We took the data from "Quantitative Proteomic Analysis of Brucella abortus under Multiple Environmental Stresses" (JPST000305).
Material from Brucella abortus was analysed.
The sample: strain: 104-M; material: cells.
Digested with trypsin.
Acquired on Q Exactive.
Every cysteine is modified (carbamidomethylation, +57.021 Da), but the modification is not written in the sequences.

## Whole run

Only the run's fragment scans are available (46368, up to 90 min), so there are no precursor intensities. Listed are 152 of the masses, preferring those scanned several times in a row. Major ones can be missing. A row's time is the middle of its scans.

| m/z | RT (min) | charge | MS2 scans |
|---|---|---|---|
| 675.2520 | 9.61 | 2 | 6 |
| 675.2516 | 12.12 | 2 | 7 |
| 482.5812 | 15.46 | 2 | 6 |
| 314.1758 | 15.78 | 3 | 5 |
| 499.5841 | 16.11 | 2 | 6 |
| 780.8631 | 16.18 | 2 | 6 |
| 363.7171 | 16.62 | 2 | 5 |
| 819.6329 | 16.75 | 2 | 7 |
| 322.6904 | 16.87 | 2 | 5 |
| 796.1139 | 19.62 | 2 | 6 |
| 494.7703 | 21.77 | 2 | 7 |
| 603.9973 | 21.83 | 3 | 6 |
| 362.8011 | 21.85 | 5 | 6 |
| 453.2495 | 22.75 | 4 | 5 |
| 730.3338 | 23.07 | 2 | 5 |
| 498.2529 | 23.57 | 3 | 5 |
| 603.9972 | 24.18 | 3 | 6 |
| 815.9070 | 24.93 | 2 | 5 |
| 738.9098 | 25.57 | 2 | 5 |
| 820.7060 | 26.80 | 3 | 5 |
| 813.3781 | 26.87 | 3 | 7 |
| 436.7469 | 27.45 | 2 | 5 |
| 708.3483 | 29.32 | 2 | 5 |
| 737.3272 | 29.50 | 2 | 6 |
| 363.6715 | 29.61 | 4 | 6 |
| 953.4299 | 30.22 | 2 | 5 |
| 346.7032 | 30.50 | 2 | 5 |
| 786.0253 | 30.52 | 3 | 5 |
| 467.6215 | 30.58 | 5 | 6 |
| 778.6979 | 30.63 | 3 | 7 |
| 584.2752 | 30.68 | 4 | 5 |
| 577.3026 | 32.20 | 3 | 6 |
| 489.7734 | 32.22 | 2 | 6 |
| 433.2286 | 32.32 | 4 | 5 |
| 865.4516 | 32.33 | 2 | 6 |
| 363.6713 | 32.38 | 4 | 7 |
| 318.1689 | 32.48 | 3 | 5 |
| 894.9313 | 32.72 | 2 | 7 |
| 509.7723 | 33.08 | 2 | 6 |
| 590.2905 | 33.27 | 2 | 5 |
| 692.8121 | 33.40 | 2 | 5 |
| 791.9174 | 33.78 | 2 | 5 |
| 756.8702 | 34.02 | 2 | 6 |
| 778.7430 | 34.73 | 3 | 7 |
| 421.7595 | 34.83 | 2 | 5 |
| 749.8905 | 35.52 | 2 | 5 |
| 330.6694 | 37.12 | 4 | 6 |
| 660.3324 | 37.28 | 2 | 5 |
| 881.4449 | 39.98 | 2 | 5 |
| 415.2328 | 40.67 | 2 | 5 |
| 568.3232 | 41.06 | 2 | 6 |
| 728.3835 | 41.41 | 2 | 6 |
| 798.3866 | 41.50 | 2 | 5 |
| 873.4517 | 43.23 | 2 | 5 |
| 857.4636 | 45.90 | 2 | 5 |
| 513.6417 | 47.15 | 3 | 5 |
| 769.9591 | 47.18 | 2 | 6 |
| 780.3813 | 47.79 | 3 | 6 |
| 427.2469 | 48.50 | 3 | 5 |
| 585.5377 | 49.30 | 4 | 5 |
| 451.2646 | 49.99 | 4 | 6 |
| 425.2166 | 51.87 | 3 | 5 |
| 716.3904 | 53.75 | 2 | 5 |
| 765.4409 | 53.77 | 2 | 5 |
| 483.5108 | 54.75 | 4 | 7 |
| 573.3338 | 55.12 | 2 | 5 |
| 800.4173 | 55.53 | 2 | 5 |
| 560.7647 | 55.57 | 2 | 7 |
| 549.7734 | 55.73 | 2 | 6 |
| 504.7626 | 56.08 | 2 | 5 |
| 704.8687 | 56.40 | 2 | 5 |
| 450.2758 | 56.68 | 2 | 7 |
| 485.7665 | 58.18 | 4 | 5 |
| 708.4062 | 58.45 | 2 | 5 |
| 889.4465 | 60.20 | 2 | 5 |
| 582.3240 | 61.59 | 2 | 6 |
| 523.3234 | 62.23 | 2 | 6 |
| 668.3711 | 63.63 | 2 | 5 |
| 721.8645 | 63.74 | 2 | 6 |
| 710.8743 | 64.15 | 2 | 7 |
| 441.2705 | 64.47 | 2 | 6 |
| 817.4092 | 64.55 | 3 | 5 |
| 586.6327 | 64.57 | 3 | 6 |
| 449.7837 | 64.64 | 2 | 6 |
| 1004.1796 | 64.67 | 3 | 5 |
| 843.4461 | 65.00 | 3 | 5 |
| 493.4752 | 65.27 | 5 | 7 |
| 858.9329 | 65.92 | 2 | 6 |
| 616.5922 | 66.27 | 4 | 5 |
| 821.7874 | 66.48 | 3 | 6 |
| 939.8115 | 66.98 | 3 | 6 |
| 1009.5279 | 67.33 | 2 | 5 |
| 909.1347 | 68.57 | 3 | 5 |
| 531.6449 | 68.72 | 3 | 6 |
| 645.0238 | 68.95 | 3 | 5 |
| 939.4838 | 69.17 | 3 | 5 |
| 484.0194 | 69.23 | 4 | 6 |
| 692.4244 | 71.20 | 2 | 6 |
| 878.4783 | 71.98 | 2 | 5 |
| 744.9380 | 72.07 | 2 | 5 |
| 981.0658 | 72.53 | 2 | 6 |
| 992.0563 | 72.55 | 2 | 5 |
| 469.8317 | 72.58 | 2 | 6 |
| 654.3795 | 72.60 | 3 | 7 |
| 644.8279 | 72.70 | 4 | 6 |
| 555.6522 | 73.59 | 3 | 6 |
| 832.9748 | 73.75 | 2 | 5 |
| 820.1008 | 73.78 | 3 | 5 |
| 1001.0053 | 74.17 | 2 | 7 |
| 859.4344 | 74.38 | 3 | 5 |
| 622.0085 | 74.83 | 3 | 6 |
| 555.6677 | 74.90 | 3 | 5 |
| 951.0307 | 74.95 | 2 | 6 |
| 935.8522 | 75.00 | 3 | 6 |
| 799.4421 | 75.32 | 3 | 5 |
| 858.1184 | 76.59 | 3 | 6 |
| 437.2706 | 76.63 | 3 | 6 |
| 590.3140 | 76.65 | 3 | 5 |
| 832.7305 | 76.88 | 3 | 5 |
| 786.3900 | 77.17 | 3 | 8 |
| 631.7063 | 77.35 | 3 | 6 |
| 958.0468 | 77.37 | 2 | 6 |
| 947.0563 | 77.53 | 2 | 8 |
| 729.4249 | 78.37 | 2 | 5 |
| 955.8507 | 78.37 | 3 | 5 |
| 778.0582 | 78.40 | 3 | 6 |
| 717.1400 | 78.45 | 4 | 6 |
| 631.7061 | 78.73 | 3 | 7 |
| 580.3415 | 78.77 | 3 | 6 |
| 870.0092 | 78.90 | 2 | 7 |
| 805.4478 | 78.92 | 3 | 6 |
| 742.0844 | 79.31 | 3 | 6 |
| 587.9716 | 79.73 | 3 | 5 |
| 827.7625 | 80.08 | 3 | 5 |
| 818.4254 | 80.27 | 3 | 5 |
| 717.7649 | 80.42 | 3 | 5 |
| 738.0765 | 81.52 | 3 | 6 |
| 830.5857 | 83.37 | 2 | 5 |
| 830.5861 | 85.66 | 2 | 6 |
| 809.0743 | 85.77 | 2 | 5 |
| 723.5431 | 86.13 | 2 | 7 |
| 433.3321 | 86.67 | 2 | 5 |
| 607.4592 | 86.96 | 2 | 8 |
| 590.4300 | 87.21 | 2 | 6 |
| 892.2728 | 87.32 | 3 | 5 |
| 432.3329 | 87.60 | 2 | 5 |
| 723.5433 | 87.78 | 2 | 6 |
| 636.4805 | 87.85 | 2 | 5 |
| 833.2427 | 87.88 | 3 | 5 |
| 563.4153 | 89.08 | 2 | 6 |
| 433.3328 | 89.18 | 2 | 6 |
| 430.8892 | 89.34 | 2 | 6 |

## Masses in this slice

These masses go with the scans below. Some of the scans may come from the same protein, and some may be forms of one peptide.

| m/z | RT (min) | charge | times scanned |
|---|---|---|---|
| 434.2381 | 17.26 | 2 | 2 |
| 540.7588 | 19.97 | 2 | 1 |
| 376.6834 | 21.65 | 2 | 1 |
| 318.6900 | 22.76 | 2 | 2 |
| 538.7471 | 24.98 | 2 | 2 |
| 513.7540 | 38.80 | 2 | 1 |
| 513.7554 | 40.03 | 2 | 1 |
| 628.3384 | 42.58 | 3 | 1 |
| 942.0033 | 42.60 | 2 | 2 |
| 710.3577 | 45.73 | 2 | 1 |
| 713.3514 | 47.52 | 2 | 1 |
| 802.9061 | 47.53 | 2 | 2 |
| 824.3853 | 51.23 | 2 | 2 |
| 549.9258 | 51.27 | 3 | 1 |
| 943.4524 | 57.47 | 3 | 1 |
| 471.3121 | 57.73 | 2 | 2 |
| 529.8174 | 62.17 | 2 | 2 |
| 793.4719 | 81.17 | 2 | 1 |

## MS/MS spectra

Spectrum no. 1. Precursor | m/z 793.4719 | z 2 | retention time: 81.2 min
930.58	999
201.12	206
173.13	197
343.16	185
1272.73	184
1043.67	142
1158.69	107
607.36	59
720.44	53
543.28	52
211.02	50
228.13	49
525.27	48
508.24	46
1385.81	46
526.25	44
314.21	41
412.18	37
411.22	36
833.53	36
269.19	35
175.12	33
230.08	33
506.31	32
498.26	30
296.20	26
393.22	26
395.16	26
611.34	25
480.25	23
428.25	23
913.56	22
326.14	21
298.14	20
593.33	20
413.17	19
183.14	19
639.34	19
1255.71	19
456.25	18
Assignments:
175.12  y1
393.22  y3
506.31  y4
607.36  y5
720.44  y6
833.53  y7
930.58  y8
1043.67  y9
1158.69  y10
1272.73  y11
1385.81  y12
201.12  b2
314.21  b3
428.25  b4
543.28  b5
913.56  y8-NH3
1255.71  y11-NH3
296.20  b3-H2O
411.22  b4-NH3
525.27  b5-H2O
526.25  b5-NH3
639.34  b6-NH3
173.13  a2
228.13  internal-LN
230.08  internal-ND
343.16  internal-LND
456.25  internal-LLND
Suggested sequence: SLLNDLPILTLFAR
How sure: 99%
From: UspA domain-containing protein (BruAb1_1052, Q57D84)

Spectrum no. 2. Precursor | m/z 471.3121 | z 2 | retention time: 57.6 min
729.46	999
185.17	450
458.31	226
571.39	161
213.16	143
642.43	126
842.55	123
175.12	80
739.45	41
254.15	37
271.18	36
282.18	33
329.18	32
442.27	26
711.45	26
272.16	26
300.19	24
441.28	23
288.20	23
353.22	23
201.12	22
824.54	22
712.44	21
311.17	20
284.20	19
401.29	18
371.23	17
Assignments:
175.12  y1
288.20  y2
401.29  y3
458.31  y4
571.39  y5
642.43  y6
729.46  y7
842.55  y8
213.16  b2
300.19  b3
371.23  b4
271.18  y2-NH3
441.28  y4-NH3
711.45  y7-H2O
824.54  y8-H2O
282.18  b3-H2O
353.22  b4-H2O
185.17  a2
201.12  internal-LS
254.15  internal-LSA-H2O
272.16  internal-LSA
284.20  internal-IGL
329.18  internal-SAIG
Suggested sequence: VLSAIGLLR
How sure: 99%
From: UspA domain-containing protein (BruAb1_1052, Q57D84)

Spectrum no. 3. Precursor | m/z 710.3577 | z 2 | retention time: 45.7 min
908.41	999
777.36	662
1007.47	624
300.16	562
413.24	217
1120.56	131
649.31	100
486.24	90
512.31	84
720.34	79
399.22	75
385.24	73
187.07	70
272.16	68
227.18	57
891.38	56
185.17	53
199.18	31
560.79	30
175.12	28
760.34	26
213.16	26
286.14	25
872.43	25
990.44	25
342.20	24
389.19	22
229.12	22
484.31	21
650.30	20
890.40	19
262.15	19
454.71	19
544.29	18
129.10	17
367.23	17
Assignments:
175.12  y1
262.15  y2
486.24  y4
649.31  y5
720.34  y6
777.36  y7
389.19  y7²⁺
908.41  y8
454.71  y8²⁺
1007.47  y9
1120.56  y10
560.79  y10²⁺
187.07  b2
300.16  b3
413.24  b4
512.31  b5
760.34  y7-NH3
890.40  y8-H2O
891.38  y8-NH3
990.44  y9-NH3
272.16  a3
385.24  a4
185.17  internal-LV-CO
199.18  internal-LL-CO
213.16  internal-LV
227.18  internal-LL
229.12  internal-DL
342.20  internal-DLL
Suggested sequence: ADLLVMGAYSHSR
How sure: 99%
From: UspA domain-containing protein (BruAb1_1052, Q57D84)

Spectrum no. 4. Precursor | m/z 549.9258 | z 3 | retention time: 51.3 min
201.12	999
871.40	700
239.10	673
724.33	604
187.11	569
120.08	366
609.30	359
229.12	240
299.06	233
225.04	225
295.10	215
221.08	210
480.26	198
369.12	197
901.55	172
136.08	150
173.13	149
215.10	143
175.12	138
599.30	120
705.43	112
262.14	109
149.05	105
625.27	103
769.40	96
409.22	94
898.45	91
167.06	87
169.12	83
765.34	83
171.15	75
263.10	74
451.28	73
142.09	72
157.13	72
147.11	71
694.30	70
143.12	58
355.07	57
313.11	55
Assignments:
147.11  y1
262.14  y2
625.27  y10²⁺
215.10  b2
187.11  a2
120.08  Imm-F
Suggested sequence: DVAIGCNHFSWVDK
How sure: 90%
From: PRC-barrel domain-containing protein (BruAb1_1649, Q57BL5)

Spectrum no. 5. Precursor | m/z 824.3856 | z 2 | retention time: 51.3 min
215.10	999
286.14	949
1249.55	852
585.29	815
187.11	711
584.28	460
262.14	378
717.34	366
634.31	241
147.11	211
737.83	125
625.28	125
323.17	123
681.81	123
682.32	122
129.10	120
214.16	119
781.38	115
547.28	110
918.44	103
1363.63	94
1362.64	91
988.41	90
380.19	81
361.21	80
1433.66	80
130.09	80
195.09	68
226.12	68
Same neutral mass as scan 4, in a different charge state and at about the same time. Recurring here: scan 4's b2, y1, y2 and y10²⁺.
Assignments:
147.11  y1
262.14  y2
361.21  y3
547.28  y4
634.31  y5
781.38  y6
918.44  y7
1249.55  y10
625.28  y10²⁺
1362.64  y11
681.81  y11²⁺
1433.66  y12
717.34  y12²⁺
215.10  b2
286.14  b3
129.10  y1-H2O
130.09  y1-NH3
187.11  a2
Suggested sequence: DVAIGCNHFSWVDK
How sure: 99%
From: PRC-barrel domain-containing protein (BruAb1_1649, Q57BL5)

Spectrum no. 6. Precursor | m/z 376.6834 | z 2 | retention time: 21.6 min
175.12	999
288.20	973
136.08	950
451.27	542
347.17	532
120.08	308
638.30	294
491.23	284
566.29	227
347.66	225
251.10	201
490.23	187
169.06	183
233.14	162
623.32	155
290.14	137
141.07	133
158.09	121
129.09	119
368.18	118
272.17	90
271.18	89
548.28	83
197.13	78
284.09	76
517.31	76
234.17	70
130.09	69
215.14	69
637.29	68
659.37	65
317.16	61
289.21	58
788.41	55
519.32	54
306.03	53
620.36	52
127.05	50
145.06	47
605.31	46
Assignments: nothing assigned
Suggested sequence: unidentified

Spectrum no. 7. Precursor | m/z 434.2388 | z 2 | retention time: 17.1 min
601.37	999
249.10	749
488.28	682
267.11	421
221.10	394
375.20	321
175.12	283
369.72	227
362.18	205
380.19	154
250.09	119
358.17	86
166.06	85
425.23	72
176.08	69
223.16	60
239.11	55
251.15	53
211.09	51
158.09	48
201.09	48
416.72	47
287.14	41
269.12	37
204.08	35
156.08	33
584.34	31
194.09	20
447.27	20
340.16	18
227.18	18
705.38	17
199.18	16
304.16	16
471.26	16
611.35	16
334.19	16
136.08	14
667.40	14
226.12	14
Assignments:
175.12  y1
304.16  y2
375.20  y3
488.28  y4
601.37  y5
369.72  y6²⁺
267.11  b2
380.19  b3
158.09  y1-NH3
287.14  y2-NH3
358.17  y3-NH3
471.26  y4-NH3
584.34  y5-NH3
249.10  b2-H2O
362.18  b3-H2O
239.11  a2
425.23  parent-H2O²⁺
199.18  internal-LI-CO
201.09  internal-AE
223.16  internal-HL-CO
227.18  internal-LI
251.15  internal-HL
Suggested sequence: EHLIAER
How sure: 99%
From: UspA domain-containing protein (BruAb1_1052, Q57D84)

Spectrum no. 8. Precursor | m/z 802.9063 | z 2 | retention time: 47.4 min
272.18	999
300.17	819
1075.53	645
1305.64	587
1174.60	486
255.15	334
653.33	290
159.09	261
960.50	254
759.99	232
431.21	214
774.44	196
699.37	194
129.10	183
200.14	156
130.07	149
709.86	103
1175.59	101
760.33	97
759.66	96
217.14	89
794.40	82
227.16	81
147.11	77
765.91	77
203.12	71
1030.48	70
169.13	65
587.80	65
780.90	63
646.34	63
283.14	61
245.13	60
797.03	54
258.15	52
Assignments:
147.11  y1
646.34  y5
774.44  y6
960.50  y8
1075.53  y9
1174.60  y10
587.80  y10²⁺
1305.64  y11
653.33  y11²⁺
709.86  y12²⁺
300.17  b2
431.21  b3
129.10  y1-H2O
258.15  y2-H2O
272.18  a2
794.40  parent-NH3²⁺
217.14  internal-LM-CO
245.13  internal-LM
159.09  Imm-W
Suggested sequence: WLMVDADKEQLEK
How sure: 99%
From: PRC-barrel domain-containing protein (BruAb1_1649, Q57BL5)

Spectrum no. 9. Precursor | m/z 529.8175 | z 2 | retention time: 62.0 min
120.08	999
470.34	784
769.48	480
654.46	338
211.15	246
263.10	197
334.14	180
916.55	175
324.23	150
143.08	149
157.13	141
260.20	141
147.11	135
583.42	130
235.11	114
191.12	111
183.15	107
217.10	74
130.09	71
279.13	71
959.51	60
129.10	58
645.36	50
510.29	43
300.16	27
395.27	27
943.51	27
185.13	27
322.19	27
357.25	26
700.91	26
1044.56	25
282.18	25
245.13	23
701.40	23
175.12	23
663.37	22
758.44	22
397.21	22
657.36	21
Assignments:
147.11  y1
260.20  y2
470.34  y4
583.42  y5
654.46  y6
769.48  y7
916.55  y8
143.08  b2
129.10  y1-H2O
130.09  y1-NH3
157.13  internal-AL-CO
183.15  internal-LP-CO
185.13  internal-AL
211.15  internal-LP
235.11  internal-FD-CO
263.10  internal-FD
282.18  internal-ALP
300.16  internal-DAL
324.23  internal-LPL
334.14  internal-AFD
395.27  internal-ALPL
397.21  internal-DALP
120.08  Imm-F
Suggested sequence: AAFDALPLIK
How sure: 99%
From: UspA domain-containing protein (BruAb1_1052, Q57D84)

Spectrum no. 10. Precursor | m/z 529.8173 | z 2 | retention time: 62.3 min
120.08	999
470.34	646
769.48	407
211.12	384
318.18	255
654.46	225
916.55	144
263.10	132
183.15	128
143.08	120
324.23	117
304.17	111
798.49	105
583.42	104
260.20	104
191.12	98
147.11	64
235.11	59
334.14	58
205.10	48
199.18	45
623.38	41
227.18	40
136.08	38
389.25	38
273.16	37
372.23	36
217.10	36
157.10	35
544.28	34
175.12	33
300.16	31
Same precursor as scan 9 and at about the same time. Recurring here: that scan's b2, y1, y2, y4, y5, y6, y7 and y8.
Assignments:
147.11  y1
260.20  y2
470.34  y4
583.42  y5
654.46  y6
769.48  y7
916.55  y8
143.08  b2
199.18  internal-LI-CO
227.18  internal-LI
235.11  internal-FD-CO
263.10  internal-FD
300.16  internal-DAL
324.23  internal-LPL
334.14  internal-AFD
120.08  Imm-F
Suggested sequence: AAFDALPLIK
How sure: 99%
From: UspA domain-containing protein (BruAb1_1052, Q57D84)

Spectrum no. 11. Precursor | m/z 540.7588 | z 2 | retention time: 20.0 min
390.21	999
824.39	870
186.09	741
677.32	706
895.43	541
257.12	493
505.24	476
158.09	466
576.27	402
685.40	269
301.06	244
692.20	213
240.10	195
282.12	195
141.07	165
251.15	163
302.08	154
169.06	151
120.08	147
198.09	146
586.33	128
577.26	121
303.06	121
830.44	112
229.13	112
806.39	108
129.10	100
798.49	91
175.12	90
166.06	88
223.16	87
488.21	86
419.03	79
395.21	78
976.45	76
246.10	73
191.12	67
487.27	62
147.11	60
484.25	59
Assignments:
175.12  y1
390.21  y4
677.32  y7
824.39  y8
895.43  y9
186.09  b2
257.12  b3
505.24  b5
576.27  b6
806.39  y8-H2O
169.06  b2-NH3
240.10  b3-NH3
488.21  b5-NH3
158.09  a2
229.13  a3
120.08  Imm-F
Suggested sequence: NAAFTAN[Deamidated]GASR
How sure: 99%
From: PRC-barrel domain-containing protein (BruAb1_1649, Q57BL5)

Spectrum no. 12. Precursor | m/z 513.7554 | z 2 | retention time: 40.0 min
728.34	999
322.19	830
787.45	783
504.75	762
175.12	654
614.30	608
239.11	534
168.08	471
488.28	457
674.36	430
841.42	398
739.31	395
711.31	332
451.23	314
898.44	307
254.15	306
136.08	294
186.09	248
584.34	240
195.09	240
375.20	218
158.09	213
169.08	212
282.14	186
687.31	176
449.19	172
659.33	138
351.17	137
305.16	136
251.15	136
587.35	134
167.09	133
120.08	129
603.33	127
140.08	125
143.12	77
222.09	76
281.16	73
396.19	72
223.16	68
Assignments:
175.12  y1
322.19  y2
451.23  y3
614.30  y4
728.34  y5
841.42  y6
898.44  y7
186.09  b2
305.16  y2-NH3
711.31  y5-NH3
168.08  b2-H2O
281.16  b3-H2O
396.19  b4-NH3
687.31  b6-H2O
158.09  a2
504.75  parent-H2O²⁺
120.08  Imm-F
136.08  Imm-Y
Suggested sequence: QGINYEFR
How sure: 99%
From: UspA domain-containing protein (BruAb1_1052, Q57D84)
Looks chimeric with: KVENLPSDAVLAER (3+, m/z 514.28): y3 375.20, y4 488.28, b5 584.34, y5 587.35

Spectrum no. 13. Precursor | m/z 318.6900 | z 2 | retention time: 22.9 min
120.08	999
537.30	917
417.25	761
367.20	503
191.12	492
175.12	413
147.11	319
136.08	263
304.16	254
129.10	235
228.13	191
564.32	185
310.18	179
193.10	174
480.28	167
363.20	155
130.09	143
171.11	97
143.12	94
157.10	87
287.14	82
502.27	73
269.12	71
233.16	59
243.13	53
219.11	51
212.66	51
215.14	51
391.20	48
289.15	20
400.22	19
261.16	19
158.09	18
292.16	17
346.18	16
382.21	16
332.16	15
Assignments: nothing assigned
Suggested sequence: none found

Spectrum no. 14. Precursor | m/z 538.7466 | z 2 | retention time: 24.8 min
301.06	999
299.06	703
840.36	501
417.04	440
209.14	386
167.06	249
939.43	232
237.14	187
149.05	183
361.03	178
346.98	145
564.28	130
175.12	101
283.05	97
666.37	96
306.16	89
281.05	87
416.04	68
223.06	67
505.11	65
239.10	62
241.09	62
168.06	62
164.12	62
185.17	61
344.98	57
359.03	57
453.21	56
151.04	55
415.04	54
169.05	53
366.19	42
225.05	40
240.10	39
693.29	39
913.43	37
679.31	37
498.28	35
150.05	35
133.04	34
Assignments:
175.12  y1
306.16  y2
693.29  y5
840.36  y6
939.43  y7
237.14  b2
366.19  b3-H2O
209.14  a2
Suggested sequence: HVFEEEMR
How sure: 99%
From: UspA domain-containing protein (BruAb1_1052, Q57D84)

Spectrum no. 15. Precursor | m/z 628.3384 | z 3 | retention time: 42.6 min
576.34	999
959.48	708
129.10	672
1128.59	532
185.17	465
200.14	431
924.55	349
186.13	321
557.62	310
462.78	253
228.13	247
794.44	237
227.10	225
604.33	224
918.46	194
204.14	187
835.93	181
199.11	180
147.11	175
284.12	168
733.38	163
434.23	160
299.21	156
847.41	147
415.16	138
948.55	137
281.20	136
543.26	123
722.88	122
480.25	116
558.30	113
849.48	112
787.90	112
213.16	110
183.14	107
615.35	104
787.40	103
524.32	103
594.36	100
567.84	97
Assignments:
147.11  y1
434.23  y4
604.33  y6
733.38  y7
847.41  y8
918.46  y9
1128.59  y11
722.88  y14²⁺
787.40  y15²⁺
835.93  y16²⁺
557.62  y16³⁺
213.16  b2
129.10  y1-H2O
185.17  a2
284.12  internal-PEG
415.16  internal-PEGM
543.26  internal-PEGMK
787.90  y15²⁺ M+1
Suggested sequence: VIPEGMKPIANEGLSAEK
How sure: 99%
From: PRC-barrel domain-containing protein (BruAb1_1649, Q57BL5)

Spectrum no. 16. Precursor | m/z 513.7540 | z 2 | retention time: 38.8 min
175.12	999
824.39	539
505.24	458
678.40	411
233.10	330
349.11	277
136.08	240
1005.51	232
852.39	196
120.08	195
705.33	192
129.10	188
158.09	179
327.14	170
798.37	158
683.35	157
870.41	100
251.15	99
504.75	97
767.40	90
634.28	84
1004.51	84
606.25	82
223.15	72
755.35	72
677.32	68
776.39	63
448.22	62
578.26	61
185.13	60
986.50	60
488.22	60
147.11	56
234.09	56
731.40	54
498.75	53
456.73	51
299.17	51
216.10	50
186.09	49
Assignments:
175.12  y1
186.09  b2
299.17  b3
705.33  b6
852.39  b7
824.39  y6-NH3
158.09  a2
677.32  a6
504.75  parent-H2O²⁺
505.24  parent-NH3²⁺
448.22  internal-GINY
120.08  Imm-F
136.08  Imm-Y
Suggested sequence: QGINYEFR
How sure: 75%
From: UspA domain-containing protein (BruAb1_1052, Q57D84), if the peptide is right

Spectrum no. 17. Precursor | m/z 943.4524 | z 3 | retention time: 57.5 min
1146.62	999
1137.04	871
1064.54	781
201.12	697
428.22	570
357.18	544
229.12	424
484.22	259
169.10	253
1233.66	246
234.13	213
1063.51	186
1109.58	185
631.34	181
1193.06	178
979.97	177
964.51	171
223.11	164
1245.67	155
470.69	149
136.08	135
Assignments:
484.22  y5
1064.54  y11
1137.04  y22²⁺
229.12  b2
357.18  b3
428.22  b4
201.12  a2
169.10  internal-PA
136.08  Imm-Y
Suggested sequence: DLQAQPAFSEAAYKEDPEGAILHGAAE
How sure: 60%
From: PRC-barrel domain-containing protein (BruAb1_1649, Q57BL5), if the peptide is right

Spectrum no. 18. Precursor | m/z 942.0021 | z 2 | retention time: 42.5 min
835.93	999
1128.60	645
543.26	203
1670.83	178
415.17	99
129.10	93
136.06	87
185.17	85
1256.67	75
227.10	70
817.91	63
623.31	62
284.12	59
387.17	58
Assignments:
1128.60  y11
1256.67  y12
1670.83  y16
835.93  y16²⁺
129.10  y1-H2O
185.17  a2
227.10  internal-PE
284.12  internal-PEG
415.17  internal-PEGM
543.26  internal-PEGMK
Suggested sequence: VIPEGMKPIANEGLSAEK
How sure: 60%
From: PRC-barrel domain-containing protein (BruAb1_1649, Q57BL5), if the peptide is right

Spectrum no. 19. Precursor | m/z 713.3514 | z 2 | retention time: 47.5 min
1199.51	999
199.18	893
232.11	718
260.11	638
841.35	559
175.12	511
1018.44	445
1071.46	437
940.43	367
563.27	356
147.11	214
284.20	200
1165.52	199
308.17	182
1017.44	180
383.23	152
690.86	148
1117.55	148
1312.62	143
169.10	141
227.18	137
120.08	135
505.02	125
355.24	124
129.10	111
Assignments:
147.11  y1
563.27  y5
841.35  y7
940.43  y8
1071.46  y9
1199.51  y11
1312.62  y12
227.18  b2
284.20  b3
355.24  b4
129.10  y1-H2O
199.18  a2
260.11  internal-GAM
Suggested sequence: LIGAMVYDADETK
How sure: 99%
From: PRC-barrel domain-containing protein (BruAb1_1649, Q57BL5)

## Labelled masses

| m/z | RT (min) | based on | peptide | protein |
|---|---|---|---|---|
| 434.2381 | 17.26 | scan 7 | EHLIAER | UspA domain-containing protein (Q57D84) |
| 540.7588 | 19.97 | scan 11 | NAAFTAN[Deamidated]GASR | PRC-barrel domain-containing protein (Q57BL5) |
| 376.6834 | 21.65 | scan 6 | unassigned | - |
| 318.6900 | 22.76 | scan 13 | unassigned | - |
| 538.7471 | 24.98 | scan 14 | HVFEEEMR | UspA domain-containing protein (Q57D84) |
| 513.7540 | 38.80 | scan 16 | QGINYEFR (uncertain) | UspA domain-containing protein (Q57D84), if the peptide is right |
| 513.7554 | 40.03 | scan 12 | QGINYEFR | UspA domain-containing protein (Q57D84) |
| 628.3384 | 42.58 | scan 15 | VIPEGMKPIANEGLSAEK | PRC-barrel domain-containing protein (Q57BL5) |
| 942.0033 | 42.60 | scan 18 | VIPEGMKPIANEGLSAEK (uncertain) | PRC-barrel domain-containing protein (Q57BL5), if the peptide is right |
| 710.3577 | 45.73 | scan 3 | ADLLVMGAYSHSR | UspA domain-containing protein (Q57D84) |
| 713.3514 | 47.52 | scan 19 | LIGAMVYDADETK | PRC-barrel domain-containing protein (Q57BL5) |
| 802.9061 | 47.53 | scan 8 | WLMVDADKEQLEK | PRC-barrel domain-containing protein (Q57BL5) |
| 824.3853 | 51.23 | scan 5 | DVAIGCNHFSWVDK | PRC-barrel domain-containing protein (Q57BL5) |
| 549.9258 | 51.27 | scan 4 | DVAIGCNHFSWVDK | PRC-barrel domain-containing protein (Q57BL5) |
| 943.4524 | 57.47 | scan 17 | DLQAQPAFSEAAYKEDPEGAILHGAAE (uncertain) | PRC-barrel domain-containing protein (Q57BL5), if the peptide is right |
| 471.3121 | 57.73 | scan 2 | VLSAIGLLR | UspA domain-containing protein (Q57D84) |
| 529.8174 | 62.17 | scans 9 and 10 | AAFDALPLIK | UspA domain-containing protein (Q57D84) |
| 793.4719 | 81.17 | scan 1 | SLLNDLPILTLFAR | UspA domain-containing protein (Q57D84) |

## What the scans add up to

- Scans 1, 2, 3, 7, 9, 10, 12 and 14: 7 peptides of UspA domain-containing protein (BruAb1_1052, Q57D84). These scans cover residues 19-27, 75-82, 84-91, 172-181, 237-256 and 268-281 of its 281 residues. Scan 16 may belong here too.
- Scans 4, 5, 8, 11, 15 and 19: 5 peptides of PRC-barrel domain-containing protein (BruAb1_1649, Q57BL5). These scans cover residues 102-115, 121-133, 140-150 and 164-194 of its 280 residues. Scans 17 and 18 may belong here too.